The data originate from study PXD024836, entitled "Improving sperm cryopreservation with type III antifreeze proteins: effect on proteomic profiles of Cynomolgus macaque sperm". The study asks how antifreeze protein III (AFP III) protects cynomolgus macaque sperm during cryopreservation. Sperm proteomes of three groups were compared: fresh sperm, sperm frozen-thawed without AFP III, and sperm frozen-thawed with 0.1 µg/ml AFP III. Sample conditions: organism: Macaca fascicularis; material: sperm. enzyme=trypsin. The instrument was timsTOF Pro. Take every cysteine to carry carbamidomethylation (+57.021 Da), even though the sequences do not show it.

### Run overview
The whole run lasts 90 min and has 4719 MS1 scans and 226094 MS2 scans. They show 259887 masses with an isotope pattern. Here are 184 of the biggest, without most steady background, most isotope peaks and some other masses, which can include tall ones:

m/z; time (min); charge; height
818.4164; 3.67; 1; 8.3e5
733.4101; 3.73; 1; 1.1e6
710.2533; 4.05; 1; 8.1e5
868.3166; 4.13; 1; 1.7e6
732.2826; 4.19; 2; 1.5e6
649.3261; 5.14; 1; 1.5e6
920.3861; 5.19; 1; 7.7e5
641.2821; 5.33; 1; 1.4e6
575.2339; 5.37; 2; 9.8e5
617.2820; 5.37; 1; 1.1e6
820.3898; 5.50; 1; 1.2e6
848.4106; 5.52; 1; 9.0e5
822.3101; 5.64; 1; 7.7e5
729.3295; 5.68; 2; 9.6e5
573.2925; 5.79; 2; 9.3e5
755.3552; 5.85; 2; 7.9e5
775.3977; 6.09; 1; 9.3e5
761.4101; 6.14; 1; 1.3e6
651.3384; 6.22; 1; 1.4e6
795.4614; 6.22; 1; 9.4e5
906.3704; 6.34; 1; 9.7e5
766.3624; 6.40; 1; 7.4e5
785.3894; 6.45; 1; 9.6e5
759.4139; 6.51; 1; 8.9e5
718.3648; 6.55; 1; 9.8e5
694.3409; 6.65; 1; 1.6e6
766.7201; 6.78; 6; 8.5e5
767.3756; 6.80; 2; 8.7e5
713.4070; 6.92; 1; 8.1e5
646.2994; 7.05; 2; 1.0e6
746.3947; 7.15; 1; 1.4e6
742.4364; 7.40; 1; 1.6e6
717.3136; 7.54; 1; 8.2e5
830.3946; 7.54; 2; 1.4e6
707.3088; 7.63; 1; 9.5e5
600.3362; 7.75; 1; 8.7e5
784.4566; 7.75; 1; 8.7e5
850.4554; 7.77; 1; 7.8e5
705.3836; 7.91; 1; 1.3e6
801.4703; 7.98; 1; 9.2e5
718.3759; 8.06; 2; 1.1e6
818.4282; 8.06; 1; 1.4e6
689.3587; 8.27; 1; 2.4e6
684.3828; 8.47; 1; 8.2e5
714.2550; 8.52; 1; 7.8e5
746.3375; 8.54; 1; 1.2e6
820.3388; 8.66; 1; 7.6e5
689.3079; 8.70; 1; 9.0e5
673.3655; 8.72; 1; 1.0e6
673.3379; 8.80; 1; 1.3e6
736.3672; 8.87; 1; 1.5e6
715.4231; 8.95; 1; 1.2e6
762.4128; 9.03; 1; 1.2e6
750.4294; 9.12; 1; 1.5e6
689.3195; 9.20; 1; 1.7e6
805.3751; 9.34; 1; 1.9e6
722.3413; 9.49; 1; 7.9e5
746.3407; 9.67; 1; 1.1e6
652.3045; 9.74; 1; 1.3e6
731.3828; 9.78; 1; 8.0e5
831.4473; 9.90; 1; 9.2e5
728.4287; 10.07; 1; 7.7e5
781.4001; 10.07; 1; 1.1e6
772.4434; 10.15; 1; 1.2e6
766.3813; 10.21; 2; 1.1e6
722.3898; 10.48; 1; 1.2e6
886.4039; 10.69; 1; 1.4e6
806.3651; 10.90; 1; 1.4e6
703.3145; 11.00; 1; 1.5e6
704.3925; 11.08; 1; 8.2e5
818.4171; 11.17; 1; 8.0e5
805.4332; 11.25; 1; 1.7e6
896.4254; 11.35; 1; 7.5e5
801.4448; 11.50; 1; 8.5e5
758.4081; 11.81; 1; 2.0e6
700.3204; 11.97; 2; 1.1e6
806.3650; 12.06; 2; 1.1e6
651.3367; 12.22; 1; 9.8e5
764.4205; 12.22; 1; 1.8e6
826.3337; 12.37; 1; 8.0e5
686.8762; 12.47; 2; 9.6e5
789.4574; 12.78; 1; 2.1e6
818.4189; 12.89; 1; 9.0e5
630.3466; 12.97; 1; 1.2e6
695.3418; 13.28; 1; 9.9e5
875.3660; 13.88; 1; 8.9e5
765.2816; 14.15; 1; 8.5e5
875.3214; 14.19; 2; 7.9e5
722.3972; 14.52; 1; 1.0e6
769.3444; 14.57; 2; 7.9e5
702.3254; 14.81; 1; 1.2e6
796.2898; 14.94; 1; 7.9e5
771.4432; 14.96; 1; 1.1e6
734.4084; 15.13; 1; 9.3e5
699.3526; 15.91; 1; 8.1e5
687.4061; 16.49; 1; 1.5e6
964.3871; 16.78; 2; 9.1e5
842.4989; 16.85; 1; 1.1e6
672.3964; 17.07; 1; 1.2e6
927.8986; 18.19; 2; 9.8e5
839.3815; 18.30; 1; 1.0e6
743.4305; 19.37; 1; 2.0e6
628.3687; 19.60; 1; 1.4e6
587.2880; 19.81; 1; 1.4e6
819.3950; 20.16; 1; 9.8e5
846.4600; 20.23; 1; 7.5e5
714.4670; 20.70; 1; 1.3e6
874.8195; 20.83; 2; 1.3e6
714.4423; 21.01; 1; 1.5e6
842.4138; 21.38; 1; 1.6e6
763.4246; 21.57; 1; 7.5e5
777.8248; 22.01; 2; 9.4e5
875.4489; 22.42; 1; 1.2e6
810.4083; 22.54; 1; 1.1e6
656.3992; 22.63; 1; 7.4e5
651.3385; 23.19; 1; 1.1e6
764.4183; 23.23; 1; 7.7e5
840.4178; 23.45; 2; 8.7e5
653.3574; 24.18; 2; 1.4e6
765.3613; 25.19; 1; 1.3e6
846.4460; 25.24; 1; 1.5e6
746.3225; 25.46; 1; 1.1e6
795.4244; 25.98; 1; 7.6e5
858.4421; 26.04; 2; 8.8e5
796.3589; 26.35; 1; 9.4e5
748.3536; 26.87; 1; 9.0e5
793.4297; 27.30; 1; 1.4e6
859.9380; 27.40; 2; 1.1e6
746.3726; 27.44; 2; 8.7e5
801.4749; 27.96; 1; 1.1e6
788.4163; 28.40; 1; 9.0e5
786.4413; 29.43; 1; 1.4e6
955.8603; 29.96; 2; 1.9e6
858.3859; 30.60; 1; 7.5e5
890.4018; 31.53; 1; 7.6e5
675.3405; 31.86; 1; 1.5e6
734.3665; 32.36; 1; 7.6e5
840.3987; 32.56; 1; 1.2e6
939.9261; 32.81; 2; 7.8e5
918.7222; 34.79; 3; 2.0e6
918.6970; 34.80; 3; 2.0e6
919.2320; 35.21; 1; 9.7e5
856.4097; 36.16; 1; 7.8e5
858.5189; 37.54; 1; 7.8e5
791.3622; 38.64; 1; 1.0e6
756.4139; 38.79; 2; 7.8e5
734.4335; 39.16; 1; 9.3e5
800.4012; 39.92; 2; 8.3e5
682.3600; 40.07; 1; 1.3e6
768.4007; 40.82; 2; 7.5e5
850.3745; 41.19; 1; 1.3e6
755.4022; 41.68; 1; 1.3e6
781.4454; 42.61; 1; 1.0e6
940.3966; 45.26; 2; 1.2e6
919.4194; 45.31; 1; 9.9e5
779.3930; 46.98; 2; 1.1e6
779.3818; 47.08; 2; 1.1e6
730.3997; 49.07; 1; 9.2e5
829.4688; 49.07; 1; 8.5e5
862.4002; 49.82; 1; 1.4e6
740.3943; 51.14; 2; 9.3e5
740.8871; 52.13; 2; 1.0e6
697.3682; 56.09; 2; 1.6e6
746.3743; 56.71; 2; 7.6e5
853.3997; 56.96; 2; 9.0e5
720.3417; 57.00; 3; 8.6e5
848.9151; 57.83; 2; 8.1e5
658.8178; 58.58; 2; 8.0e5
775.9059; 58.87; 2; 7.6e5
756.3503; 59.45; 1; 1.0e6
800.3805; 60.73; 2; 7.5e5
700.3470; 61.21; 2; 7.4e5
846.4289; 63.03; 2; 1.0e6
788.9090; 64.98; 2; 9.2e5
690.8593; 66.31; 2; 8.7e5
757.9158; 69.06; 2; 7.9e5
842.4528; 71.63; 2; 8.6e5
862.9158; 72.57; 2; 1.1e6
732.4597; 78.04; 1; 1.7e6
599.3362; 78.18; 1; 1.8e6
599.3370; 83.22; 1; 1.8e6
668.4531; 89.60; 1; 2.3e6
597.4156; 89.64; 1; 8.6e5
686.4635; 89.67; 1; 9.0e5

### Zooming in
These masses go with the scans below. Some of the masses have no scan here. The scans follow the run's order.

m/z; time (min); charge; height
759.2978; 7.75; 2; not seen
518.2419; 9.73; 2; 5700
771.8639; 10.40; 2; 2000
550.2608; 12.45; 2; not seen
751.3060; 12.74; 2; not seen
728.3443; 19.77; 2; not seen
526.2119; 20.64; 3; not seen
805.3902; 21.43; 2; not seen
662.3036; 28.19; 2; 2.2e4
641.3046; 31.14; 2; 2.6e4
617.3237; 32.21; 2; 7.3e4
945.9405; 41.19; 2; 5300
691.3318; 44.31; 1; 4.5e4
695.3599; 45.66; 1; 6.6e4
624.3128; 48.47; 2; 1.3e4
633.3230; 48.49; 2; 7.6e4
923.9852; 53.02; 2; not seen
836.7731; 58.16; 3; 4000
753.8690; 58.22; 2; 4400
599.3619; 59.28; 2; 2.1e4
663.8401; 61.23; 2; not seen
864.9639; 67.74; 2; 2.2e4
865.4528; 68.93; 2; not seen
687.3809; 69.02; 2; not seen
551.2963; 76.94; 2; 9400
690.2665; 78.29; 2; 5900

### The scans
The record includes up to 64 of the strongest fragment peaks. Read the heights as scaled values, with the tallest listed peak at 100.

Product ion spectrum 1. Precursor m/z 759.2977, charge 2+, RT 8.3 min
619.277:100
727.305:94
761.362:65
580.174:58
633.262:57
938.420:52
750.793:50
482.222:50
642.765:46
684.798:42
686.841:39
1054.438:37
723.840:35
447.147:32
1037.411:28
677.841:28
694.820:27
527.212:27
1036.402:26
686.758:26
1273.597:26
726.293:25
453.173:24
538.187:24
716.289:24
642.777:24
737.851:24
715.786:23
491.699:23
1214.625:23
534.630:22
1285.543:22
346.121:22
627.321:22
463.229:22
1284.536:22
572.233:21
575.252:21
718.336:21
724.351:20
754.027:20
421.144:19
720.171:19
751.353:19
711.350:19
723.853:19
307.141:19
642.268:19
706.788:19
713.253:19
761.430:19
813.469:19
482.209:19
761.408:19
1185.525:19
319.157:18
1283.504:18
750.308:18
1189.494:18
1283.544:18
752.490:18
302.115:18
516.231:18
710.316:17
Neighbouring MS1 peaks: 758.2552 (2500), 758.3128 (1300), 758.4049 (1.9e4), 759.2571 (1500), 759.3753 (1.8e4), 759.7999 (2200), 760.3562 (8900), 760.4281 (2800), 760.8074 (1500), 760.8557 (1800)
Interpretation: SM(+15.99)TEDGYVHYGDK (0.90)
Assignments:
319.157	y3+
482.222	y4+
619.277	y5+
718.336	y6+
938.420	y8+
1283.544	y11+
642.268	y11++
715.786	y12++
580.174	b5+
1036.402	b9+
633.262	y11-H2O++
706.788	y12-H2O++
447.147	b4-H2O+
727.305	precursor-CH4SO++
750.308	precursor-H2O++
750.793	precursor-NH3++
346.121	int TED
716.289	y12++ 13C
1037.411	b9+ 13C

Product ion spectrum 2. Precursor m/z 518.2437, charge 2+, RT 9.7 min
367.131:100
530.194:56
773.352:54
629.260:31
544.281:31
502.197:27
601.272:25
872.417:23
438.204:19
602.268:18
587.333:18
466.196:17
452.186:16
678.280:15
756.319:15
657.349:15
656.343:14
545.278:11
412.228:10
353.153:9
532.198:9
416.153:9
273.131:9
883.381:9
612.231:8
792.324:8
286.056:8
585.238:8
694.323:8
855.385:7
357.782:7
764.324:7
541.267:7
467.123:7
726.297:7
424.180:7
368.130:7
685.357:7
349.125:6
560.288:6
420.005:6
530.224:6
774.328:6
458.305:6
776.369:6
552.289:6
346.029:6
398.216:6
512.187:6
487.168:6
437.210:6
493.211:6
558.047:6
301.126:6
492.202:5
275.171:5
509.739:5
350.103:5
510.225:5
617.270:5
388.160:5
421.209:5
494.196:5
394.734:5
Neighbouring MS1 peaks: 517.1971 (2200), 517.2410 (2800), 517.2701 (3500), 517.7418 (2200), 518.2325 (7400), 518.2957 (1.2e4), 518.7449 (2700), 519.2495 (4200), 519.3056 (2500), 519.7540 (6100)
Interpretation: YVNDHYPK (0.98)
Assignments:
544.281	y4+
773.352	y6+
872.417	y7+
492.202	b4+
629.260	b5+
792.324	b6+
756.319	y6-NH3+
855.385	y7-NH3+
612.231	b5-NH3+
764.324	a6+
367.131	int NDH
416.153	int DHY
466.196	int VNDH
530.194	int NDHY

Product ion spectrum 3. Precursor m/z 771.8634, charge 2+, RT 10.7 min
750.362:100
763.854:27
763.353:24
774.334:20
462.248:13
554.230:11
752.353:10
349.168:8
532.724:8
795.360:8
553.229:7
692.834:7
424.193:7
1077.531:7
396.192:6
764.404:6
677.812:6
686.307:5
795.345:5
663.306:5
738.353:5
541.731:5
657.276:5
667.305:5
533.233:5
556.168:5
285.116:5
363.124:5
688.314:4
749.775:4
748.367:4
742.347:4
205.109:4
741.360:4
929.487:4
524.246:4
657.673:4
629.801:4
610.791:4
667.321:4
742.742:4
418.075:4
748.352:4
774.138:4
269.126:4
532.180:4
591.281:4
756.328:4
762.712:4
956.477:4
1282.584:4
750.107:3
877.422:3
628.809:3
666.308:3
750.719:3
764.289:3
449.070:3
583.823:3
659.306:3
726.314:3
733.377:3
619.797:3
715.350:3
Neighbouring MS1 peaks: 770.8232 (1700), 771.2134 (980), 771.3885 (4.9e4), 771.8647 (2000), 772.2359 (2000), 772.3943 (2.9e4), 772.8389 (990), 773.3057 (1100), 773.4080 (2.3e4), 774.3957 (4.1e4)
Interpretation: ASQHELEK(+43.01)DLSDK (0.85); something else (0.15)
Assignments:
349.168	y3+
462.248	y4+
748.367	y6+
877.422	y7+
628.809	y10++
692.834	y11++
424.193	b4+
553.229	b5+
666.308	b6+
795.360	b7+
619.797	y10-H2O++
269.126	b3-H2O+
532.724	b9-NH3++
763.353	precursor-NH3++
763.854	precursor-NH3++ 13C

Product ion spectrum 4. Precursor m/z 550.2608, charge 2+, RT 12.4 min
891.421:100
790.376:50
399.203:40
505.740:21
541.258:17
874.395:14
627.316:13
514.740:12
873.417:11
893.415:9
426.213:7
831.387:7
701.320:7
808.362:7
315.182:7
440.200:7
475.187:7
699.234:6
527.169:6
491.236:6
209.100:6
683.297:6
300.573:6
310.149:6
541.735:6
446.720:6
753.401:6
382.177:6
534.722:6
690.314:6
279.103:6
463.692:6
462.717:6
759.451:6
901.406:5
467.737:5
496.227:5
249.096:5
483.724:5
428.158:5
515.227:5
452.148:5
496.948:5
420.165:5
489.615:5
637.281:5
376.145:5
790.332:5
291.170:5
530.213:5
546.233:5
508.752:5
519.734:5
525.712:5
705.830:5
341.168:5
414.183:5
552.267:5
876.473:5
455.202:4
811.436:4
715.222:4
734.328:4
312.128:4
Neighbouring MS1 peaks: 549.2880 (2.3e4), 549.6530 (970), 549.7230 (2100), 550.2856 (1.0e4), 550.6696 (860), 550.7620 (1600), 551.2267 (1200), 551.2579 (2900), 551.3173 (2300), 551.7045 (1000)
Interpretation: AHTYLDSHR (0.99)
Assignments:
399.203	y3+
627.316	y5+
790.376	y6+
891.421	y7+
514.740	y8++
209.100	b2+
310.149	b3+
701.320	b6+
382.177	y3-NH3+
496.227	y4-H2O+
873.417	y7-H2O+
874.395	y7-NH3+
505.740	y8-H2O++
455.202	b4-H2O+
683.297	b6-H2O+
541.258	precursor-H2O++

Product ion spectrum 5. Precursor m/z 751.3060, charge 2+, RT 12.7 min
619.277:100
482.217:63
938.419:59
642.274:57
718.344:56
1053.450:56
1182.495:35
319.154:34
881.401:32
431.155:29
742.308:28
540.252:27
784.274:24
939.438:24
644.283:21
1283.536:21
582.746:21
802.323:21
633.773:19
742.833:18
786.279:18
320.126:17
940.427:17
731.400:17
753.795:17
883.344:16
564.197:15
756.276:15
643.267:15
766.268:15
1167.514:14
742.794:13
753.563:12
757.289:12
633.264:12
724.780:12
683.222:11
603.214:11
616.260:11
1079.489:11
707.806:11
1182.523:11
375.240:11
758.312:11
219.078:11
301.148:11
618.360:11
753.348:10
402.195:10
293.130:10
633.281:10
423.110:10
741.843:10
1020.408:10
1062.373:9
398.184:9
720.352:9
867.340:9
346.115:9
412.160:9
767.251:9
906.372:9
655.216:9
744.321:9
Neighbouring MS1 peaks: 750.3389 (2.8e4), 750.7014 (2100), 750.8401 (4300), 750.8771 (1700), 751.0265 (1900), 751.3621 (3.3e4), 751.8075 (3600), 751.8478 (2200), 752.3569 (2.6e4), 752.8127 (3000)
Relative to scan 1, the neutral mass is about 15.98 Da lighter. Shared peaks include that scan's y3+, y4+, y5+, y6+, y8+, y11+ and y11++. Shifted by that mass, divided by the ion's charge: scan 1's b5+ to 564.197, b9+ to 1020.408, y12++ to 707.806.
Interpretation: SMTEDGYVHYGDK (0.99)
Assignments:
319.154	y3+
482.217	y4+
619.277	y5+
718.344	y6+
881.401	y7+
938.419	y8+
1053.450	y9+
1182.495	y10+
1283.536	y11+
642.274	y11++
707.806	y12++
219.078	b2+
320.126	b3+
564.197	b5+
784.274	b7+
883.344	b8+
1020.408	b9+
301.148	y3-H2O+
582.746	y10-H2O++
633.281	y11-H2O++
633.773	y11-NH3++
431.155	b4-H2O+
603.214	b6-H2O+
766.268	b7-H2O+
756.276	a7+
742.308	precursor-H2O++
742.794	precursor-NH3++

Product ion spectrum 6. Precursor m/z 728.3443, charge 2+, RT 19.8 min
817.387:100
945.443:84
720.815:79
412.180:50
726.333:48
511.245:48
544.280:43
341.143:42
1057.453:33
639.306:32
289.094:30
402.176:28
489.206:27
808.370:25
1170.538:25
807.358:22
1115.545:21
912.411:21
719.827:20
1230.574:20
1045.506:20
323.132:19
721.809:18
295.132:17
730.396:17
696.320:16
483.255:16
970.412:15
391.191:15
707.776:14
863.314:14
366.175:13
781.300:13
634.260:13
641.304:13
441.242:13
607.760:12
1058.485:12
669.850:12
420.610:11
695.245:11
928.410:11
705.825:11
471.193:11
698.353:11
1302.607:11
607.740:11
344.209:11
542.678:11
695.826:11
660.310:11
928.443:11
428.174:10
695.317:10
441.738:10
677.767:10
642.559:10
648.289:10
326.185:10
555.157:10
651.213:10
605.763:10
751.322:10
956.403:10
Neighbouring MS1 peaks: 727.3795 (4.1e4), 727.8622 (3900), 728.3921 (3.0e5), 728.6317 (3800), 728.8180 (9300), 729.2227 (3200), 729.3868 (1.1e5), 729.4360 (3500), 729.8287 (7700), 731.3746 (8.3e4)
Interpretation: PGADAVQSWGSGPAR (0.99)
Assignments:
544.280	y6+
817.387	y8+
945.443	y9+
1115.545	y11+
1230.574	y12+
341.143	b4+
412.180	b5+
511.245	b6+
639.306	b7+
726.333	b8+
912.411	b9+
928.410	y9-NH3+
323.132	b4-H2O+
483.255	a6+
719.827	precursor-NH3++
402.176	int QSW

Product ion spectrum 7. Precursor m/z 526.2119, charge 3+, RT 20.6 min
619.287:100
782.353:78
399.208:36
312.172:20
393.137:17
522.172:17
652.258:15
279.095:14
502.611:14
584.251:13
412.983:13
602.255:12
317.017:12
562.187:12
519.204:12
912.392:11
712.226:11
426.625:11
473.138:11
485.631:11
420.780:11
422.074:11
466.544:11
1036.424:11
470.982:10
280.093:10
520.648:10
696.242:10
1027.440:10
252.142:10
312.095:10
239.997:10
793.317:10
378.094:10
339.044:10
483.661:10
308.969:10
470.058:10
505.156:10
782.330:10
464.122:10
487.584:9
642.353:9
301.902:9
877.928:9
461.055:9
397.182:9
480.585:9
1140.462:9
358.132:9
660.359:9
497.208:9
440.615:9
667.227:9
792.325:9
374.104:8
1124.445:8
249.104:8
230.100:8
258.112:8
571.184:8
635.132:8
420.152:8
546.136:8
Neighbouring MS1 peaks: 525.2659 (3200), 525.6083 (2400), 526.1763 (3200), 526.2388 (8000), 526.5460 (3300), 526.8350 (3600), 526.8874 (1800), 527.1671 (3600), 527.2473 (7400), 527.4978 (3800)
Interpretation: SWYDNEYGYSHR (0.85); something else (0.15)
Assignments:
312.172	y2+
399.208	y3+
619.287	y5+
782.353	y6+
1140.462	y9+
652.258	y10++
497.208	y11+++
393.137	int YDN

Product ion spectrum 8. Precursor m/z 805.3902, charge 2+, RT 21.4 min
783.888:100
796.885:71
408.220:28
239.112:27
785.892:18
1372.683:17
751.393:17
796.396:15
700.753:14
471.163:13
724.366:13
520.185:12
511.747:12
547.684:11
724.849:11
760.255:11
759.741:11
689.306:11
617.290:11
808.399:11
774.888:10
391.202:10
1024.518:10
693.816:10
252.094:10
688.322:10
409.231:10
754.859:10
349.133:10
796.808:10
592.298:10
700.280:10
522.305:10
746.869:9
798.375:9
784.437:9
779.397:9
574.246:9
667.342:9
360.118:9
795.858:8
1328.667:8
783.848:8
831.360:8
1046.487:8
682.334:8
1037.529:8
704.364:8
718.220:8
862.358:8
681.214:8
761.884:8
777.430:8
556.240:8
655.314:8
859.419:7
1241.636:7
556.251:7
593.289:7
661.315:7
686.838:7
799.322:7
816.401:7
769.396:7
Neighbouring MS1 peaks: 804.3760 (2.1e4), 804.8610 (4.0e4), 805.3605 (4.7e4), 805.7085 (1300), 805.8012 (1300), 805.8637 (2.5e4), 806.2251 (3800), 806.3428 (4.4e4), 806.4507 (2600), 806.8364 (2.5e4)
Interpretation: THSTFK(+43.01)NTEINFK (0.35); something else (0.65)
Assignments:
408.220	y3+
751.393	y6+
592.298	y9++
754.859	y12++
239.112	b2+
556.251	b5-H2O+
796.396	precursor-H2O++
796.885	precursor-NH3++

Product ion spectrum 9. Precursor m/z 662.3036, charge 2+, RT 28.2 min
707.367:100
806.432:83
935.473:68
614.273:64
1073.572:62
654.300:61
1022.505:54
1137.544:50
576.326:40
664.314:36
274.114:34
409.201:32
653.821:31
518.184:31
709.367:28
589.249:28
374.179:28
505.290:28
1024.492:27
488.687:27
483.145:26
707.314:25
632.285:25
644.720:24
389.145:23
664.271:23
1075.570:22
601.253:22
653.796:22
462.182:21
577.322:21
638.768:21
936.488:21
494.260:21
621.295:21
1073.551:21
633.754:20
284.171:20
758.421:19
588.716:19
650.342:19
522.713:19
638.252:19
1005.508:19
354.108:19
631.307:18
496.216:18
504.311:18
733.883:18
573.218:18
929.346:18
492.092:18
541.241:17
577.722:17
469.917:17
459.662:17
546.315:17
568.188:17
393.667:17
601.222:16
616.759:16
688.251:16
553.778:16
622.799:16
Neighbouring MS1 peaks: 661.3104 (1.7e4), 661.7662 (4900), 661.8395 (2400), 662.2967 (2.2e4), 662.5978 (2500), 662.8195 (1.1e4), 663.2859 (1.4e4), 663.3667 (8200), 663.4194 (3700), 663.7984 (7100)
Interpretation: WDSEVMASTAVK (0.90)
Assignments:
505.290	y5+
576.326	y6+
707.367	y7+
806.432	y8+
935.473	y9+
1022.505	y10+
1137.544	y11+
389.145	b3+
518.184	b4+
274.114	a2+
653.796	precursor-NH3++

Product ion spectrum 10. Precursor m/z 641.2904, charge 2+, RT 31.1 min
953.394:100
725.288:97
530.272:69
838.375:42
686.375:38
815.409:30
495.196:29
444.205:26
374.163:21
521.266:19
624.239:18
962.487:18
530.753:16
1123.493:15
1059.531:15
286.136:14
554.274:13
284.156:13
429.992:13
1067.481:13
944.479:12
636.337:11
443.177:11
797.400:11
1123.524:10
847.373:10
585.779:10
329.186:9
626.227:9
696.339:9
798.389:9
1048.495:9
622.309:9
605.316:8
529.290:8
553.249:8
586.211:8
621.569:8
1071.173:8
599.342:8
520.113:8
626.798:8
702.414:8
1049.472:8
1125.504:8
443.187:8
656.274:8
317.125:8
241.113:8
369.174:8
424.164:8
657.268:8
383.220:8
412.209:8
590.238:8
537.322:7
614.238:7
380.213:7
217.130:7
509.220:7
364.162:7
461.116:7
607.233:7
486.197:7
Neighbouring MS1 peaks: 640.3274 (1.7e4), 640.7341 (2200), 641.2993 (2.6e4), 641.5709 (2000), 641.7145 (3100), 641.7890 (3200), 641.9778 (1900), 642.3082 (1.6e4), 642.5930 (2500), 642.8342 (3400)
Interpretation: SAGLDLTEMCGK (0.99)
Assignments:
364.162	y3+
495.196	y4+
624.239	y5+
725.288	y6+
838.375	y7+
953.394	y8+
1123.524	y10+
329.186	b4+
444.205	b5+
607.233	y5-NH3+
1048.495	y9-H2O+
1049.472	y9-NH3+
553.249	y10-H2O++
286.136	int GLD

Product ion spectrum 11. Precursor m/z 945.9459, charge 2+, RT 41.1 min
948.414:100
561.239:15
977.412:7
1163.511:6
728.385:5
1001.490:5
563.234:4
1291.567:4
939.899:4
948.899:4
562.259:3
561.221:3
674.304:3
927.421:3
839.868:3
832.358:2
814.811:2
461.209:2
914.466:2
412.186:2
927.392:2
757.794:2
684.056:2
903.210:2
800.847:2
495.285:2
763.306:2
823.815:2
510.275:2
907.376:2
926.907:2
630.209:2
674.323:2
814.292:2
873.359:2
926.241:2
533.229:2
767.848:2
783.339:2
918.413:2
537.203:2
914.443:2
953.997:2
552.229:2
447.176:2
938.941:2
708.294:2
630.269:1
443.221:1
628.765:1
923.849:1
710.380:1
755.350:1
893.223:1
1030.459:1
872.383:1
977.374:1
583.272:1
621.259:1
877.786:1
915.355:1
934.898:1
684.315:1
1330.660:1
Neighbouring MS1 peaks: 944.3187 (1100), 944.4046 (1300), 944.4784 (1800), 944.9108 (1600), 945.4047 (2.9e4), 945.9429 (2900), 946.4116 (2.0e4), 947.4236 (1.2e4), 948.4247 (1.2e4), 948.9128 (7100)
Interpretation: LVSGSGVQWSDTLPECR (0.99)
Assignments:
561.239	y4+
674.323	y5+
977.412	y8+
1163.511	y9+
1291.567	y10+
767.848	y13++
839.868	y15++
728.385	b8+
914.466	b9+
1001.490	b10+
1330.660	b13+
872.383	y7-H2O+
873.359	y7-NH3+
710.380	b8-H2O+

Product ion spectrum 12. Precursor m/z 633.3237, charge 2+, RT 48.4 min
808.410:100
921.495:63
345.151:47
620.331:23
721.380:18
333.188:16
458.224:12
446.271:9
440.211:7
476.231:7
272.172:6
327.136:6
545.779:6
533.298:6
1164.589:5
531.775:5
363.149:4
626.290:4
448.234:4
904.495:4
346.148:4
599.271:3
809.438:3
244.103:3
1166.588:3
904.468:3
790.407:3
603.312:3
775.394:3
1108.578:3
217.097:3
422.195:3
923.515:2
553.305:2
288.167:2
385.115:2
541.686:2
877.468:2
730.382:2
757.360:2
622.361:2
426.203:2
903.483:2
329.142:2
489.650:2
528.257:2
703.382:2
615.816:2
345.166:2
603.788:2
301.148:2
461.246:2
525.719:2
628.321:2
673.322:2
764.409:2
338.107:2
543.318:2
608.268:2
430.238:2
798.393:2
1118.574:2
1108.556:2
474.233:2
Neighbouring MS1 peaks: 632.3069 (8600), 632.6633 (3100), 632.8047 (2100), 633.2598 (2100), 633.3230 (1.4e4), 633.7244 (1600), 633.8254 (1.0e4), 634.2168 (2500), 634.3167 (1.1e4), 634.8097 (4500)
Interpretation: TGWISTSSIWK (0.99)
Assignments:
333.188	y2+
446.271	y3+
533.298	y4+
620.331	y5+
721.380	y6+
808.410	y7+
921.495	y8+
461.246	y8++
1164.589	y10+
345.151	b3+
603.312	y5-NH3+
790.407	y7-H2O+
903.483	y8-H2O+
904.468	y8-NH3+
545.779	y9-NH3++
244.103	int GW
363.149	int STSS

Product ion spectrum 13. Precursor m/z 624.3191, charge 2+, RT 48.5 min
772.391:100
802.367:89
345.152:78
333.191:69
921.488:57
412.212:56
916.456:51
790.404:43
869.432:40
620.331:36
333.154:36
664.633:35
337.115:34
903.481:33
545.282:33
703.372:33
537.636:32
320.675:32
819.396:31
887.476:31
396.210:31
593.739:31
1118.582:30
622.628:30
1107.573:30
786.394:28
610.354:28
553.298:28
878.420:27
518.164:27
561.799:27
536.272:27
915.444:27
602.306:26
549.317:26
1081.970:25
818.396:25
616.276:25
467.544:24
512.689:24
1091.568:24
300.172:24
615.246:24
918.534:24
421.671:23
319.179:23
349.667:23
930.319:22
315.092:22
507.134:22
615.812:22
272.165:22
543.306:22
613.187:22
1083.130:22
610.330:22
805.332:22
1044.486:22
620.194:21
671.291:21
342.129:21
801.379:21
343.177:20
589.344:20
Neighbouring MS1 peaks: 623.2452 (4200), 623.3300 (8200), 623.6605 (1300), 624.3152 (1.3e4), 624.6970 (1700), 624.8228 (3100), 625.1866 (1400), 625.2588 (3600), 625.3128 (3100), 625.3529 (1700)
Relative to scan 12, this peptide measures about 18.01 Da lighter. Shared peaks include that scan's b3+, y2+ and y5+. Moved by the same mass: scan 12's y6+ to 703.372, y7+ to 790.404, y8+ to 903.481.
Interpretation: TGWIST(-18.01)SSIWK (0.80); something else (0.20)
Assignments:
333.191	y2+
620.331	y5+
703.372	y6+
790.404	y7+
903.481	y8+
545.282	y9++
345.152	b3+
802.367	b8+
915.444	b9+
772.391	y7-H2O+
536.272	y9-H2O++
615.812	precursor-NH3++

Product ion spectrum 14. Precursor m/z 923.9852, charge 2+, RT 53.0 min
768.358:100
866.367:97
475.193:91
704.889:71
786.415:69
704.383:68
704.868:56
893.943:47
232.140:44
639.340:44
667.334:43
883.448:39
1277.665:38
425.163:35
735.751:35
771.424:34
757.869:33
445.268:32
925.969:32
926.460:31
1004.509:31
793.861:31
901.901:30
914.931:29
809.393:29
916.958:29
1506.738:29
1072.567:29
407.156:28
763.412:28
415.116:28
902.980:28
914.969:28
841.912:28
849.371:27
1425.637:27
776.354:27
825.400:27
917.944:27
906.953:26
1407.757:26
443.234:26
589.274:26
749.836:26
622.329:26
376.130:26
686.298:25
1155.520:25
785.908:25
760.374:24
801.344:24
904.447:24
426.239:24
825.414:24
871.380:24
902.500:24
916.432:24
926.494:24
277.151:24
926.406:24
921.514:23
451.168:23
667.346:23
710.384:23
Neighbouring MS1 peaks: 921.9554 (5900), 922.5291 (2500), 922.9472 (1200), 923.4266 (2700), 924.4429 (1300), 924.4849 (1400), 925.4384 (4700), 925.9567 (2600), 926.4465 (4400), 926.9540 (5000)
Interpretation: no confident match

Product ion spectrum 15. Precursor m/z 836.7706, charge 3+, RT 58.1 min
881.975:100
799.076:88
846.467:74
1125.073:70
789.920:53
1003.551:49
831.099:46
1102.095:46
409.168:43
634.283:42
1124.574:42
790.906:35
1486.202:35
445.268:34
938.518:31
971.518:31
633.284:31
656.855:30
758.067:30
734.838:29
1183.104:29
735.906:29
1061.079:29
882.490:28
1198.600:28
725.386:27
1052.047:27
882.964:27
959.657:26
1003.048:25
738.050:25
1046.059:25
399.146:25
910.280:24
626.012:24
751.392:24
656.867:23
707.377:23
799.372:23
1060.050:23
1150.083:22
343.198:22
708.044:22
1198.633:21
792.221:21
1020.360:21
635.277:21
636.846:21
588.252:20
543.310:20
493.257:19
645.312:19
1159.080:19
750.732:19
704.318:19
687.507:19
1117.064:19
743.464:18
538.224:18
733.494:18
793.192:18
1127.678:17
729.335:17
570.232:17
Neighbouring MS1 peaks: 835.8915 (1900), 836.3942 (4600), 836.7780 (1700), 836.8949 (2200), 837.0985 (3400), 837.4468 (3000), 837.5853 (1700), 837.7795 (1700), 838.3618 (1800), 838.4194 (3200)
Interpretation: LFEDQLALEHLDRPQLVALCK (0.90)
Assignments:
656.867	y11++
725.386	y12++
789.920	y13++
846.467	y14++
881.975	y15++
938.518	y16++
1060.050	y18++
1124.574	y19++
799.076	y20+++
633.284	b5+
790.906	b13++
729.335	b6-NH3+
831.099	precursor-NH3+++
1125.073	y19++ 13C

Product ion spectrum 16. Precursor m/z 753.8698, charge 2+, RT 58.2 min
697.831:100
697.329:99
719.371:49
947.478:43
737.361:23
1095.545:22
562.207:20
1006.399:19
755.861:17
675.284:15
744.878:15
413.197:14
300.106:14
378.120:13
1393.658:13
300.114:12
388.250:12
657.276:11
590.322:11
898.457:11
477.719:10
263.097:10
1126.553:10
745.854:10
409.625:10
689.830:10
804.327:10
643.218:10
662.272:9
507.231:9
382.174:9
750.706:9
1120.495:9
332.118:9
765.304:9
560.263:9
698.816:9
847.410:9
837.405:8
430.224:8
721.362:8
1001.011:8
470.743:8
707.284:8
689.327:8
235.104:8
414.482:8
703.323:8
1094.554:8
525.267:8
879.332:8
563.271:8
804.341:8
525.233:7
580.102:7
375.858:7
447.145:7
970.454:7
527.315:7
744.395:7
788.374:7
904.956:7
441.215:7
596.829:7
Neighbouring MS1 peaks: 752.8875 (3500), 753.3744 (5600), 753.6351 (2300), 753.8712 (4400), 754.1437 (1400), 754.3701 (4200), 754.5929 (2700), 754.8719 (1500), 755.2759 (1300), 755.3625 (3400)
Interpretation: LPSDFDIEMALQK (0.99)
Assignments:
388.250	y3+
590.322	y5+
719.371	y6+
947.478	y8+
1094.554	y9+
1393.658	y12+
697.329	y12++
413.197	b4+
560.263	b5+
675.284	b6+
788.374	b7+
657.276	b6-H2O+
744.878	precursor-H2O++
300.114	int PSD
562.207	int PSDFD
697.831	y12++ 13C

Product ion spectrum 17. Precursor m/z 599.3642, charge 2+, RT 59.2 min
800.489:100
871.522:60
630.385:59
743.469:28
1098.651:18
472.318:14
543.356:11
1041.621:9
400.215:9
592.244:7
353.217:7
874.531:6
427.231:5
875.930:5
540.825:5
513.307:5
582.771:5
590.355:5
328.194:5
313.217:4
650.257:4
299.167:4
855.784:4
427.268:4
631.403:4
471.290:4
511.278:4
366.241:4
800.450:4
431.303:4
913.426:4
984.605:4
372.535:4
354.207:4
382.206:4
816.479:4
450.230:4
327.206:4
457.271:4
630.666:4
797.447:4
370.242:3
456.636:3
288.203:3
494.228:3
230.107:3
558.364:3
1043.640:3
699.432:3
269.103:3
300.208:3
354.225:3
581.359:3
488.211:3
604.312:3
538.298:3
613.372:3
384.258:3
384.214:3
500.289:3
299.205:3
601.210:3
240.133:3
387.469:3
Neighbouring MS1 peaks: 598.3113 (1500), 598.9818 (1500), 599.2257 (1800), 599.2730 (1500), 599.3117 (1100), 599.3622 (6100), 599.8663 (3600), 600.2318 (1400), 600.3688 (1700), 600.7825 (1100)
Interpretation: GRLAGLSAALLR (0.99)
Assignments:
288.203	y2+
472.318	y4+
543.356	y5+
630.385	y6+
743.469	y7+
800.489	y8+
871.522	y9+
984.605	y10+
327.206	b3+
328.194	b7++
797.447	b9+
384.258	y3-NH3+
427.268	y9-H2O++
590.355	precursor-H2O++

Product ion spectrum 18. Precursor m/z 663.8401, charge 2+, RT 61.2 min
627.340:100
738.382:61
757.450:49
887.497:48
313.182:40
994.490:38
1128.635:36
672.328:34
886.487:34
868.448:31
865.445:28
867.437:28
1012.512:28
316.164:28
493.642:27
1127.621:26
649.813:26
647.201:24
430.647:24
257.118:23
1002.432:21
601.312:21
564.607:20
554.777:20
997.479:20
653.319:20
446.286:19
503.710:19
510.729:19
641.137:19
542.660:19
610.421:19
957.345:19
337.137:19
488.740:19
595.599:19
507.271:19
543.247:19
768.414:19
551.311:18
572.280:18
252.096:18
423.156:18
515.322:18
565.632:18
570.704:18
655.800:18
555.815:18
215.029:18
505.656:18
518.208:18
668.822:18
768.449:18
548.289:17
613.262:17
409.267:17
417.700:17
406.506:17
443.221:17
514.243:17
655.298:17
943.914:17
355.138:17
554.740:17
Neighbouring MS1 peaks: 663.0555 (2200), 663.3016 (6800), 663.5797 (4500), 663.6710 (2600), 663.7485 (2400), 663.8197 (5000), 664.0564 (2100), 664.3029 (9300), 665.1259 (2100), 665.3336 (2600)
Interpretation: not identified

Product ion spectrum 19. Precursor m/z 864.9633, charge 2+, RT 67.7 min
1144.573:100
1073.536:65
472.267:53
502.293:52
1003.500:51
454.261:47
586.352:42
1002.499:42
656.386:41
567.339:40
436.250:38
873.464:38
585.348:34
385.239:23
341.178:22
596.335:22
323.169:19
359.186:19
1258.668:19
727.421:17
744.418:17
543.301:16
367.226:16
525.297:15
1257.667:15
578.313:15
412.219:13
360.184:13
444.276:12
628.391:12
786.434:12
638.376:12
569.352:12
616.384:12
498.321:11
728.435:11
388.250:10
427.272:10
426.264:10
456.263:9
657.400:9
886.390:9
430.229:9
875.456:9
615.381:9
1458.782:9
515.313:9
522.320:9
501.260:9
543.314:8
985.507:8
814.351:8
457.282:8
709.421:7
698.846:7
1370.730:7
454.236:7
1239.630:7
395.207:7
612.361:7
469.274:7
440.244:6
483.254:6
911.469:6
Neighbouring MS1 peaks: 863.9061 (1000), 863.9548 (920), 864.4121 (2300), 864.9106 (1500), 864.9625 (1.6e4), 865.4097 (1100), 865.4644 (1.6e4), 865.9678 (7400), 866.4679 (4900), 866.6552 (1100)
Interpretation: SAISLLAAEEEINQLK (0.99)
Assignments:
388.250	y3+
502.293	y4+
615.381	y5+
744.418	y6+
873.464	y7+
1002.499	y8+
1073.536	y9+
1144.573	y10+
1257.667	y11+
1370.730	y12+
359.186	b4+
472.267	b5+
585.348	b6+
656.386	b7+
727.421	b8+
985.507	b10+
1239.630	y11-H2O+
341.178	b4-H2O+
454.261	b5-H2O+
567.339	b6-H2O+
638.376	b7-H2O+
709.421	b8-H2O+
444.276	a5+
385.239	int AISL
469.274	int INQL
1003.500	y8+ 13C
1258.668	y11+ 13C

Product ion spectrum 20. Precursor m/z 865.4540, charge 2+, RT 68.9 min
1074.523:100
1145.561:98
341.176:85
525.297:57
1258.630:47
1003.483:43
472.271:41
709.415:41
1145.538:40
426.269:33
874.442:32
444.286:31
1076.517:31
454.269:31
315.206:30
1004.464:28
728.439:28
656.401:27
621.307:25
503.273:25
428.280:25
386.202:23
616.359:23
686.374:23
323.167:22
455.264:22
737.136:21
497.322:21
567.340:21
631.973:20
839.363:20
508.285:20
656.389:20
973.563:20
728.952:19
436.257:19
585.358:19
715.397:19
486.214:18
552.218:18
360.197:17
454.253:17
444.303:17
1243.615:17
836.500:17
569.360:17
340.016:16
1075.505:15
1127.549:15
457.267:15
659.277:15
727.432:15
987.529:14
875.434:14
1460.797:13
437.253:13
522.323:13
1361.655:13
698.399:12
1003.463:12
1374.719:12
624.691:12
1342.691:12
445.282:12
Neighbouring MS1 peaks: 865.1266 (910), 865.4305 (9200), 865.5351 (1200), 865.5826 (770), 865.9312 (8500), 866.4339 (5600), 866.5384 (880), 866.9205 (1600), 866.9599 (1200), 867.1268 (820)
Compared with scan 19, this peptide measures about 0.98 Da heavier. Shared peaks include that scan's b5+, b6+, b7+ and b8+. Shifted by that mass: that scan's y4+ to 503.273, y5+ to 616.359, y7+ to 874.442, y8+ to 1003.483, y9+ to 1074.523.
Interpretation: SAISLLAAEEEIN(+0.98)QLK (0.65); SAISLLAAEEEINQ(+0.98)LK (0.30)
Same sequence; the site is what is uncertain.
Assignments under the best match:
503.273	y4+
616.359	y5+
874.442	y7+
1003.483	y8+
1074.523	y9+
1145.561	y10+
1258.630	y11+
686.374	y12++
472.271	b5+
585.358	b6+
656.401	b7+
727.432	b8+
1342.691	b13+
1127.549	y10-H2O+
621.307	y11-NH3++
341.176	b4-H2O+
454.269	b5-H2O+
567.340	b6-H2O+
709.415	b8-H2O+
486.214	int EIN(+0.98)Q

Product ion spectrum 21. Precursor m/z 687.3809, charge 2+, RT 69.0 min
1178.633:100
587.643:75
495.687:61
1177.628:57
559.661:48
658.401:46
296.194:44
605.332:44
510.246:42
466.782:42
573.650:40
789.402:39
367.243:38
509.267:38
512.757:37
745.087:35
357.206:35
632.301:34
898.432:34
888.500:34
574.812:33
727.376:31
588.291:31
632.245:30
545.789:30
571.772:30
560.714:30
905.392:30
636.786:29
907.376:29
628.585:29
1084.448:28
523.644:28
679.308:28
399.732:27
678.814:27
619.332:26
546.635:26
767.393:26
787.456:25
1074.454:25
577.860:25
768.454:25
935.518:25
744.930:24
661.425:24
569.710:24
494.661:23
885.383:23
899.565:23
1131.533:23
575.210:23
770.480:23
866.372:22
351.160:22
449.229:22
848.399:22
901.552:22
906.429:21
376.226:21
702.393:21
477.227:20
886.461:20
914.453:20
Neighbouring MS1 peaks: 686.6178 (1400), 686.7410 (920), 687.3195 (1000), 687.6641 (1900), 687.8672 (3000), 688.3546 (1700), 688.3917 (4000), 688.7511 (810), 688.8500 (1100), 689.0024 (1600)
Interpretation: PVDYIQGLLDLK (0.30); something else (0.70)
Assignments:
658.401	y6+
899.565	y8+
1177.628	y10+
886.461	b8+
357.206	y3-H2O+
768.454	y7-H2O+

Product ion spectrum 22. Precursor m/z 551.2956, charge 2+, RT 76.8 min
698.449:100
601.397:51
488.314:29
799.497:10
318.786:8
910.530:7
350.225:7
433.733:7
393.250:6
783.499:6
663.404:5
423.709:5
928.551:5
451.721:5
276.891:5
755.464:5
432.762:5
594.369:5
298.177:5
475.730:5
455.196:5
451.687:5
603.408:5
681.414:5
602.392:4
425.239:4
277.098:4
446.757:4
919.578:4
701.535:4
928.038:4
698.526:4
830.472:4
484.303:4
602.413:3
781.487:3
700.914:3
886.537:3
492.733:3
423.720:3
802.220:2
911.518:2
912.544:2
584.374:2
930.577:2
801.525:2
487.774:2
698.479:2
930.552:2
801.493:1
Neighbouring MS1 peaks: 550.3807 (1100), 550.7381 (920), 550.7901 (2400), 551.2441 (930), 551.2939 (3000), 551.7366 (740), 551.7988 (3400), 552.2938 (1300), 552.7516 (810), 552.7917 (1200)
Interpretation: (+42.01)-METPLSLLR (0.99)
Assignments:
488.314	y4+
601.397	y5+
698.449	y6+
799.497	y7+
584.374	y5-NH3+
781.487	y7-H2O+
910.530	y8-H2O+
911.518	y8-NH3+

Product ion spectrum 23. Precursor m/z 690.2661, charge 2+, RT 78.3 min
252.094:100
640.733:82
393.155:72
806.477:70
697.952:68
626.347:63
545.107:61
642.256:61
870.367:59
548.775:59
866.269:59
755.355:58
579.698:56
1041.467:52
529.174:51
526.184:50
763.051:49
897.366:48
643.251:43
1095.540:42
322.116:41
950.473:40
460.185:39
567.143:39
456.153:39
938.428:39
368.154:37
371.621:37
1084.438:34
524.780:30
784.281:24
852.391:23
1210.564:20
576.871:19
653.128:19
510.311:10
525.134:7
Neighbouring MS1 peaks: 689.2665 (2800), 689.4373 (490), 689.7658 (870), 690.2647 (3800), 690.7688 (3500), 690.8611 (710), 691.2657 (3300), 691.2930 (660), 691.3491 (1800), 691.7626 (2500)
Interpretation: HCPDDNM(+15.99)M(+15.99)SLK (0.60); something else (0.40)
Assignments:
755.355	y6+
870.367	y7+

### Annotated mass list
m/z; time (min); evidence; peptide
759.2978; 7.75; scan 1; SM(+15.99)TEDGYVHYGDK
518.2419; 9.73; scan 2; YVNDHYPK
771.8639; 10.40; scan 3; ASQHELEK(+43.01)DLSDK
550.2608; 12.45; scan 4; AHTYLDSHR
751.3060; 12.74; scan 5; SMTEDGYVHYGDK
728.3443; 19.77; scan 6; PGADAVQSWGSGPAR
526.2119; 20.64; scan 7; SWYDNEYGYSHR
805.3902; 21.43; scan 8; THSTFK(+43.01)NTEINFK (only a guess)
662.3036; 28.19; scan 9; WDSEVMASTAVK
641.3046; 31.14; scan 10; SAGLDLTEMCGK
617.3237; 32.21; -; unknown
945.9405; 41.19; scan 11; LVSGSGVQWSDTLPECR
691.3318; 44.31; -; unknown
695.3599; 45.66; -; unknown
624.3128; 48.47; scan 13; TGWIST(-18.01)SSIWK (uncertain)
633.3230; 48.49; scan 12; TGWISTSSIWK
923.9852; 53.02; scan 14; unknown
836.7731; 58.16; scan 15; LFEDQLALEHLDRPQLVALCK
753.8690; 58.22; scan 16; LPSDFDIEMALQK
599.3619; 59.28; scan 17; GRLAGLSAALLR
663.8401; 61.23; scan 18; unknown
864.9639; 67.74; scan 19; SAISLLAAEEEINQLK
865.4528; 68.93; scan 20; SAISLLAAEEEIN(+0.98)QLK (site uncertain)
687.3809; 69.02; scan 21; PVDYIQGLLDLK (only a guess)
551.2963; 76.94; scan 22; (+42.01)-METPLSLLR
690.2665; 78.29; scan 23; HCPDDNM(+15.99)M(+15.99)SLK (uncertain)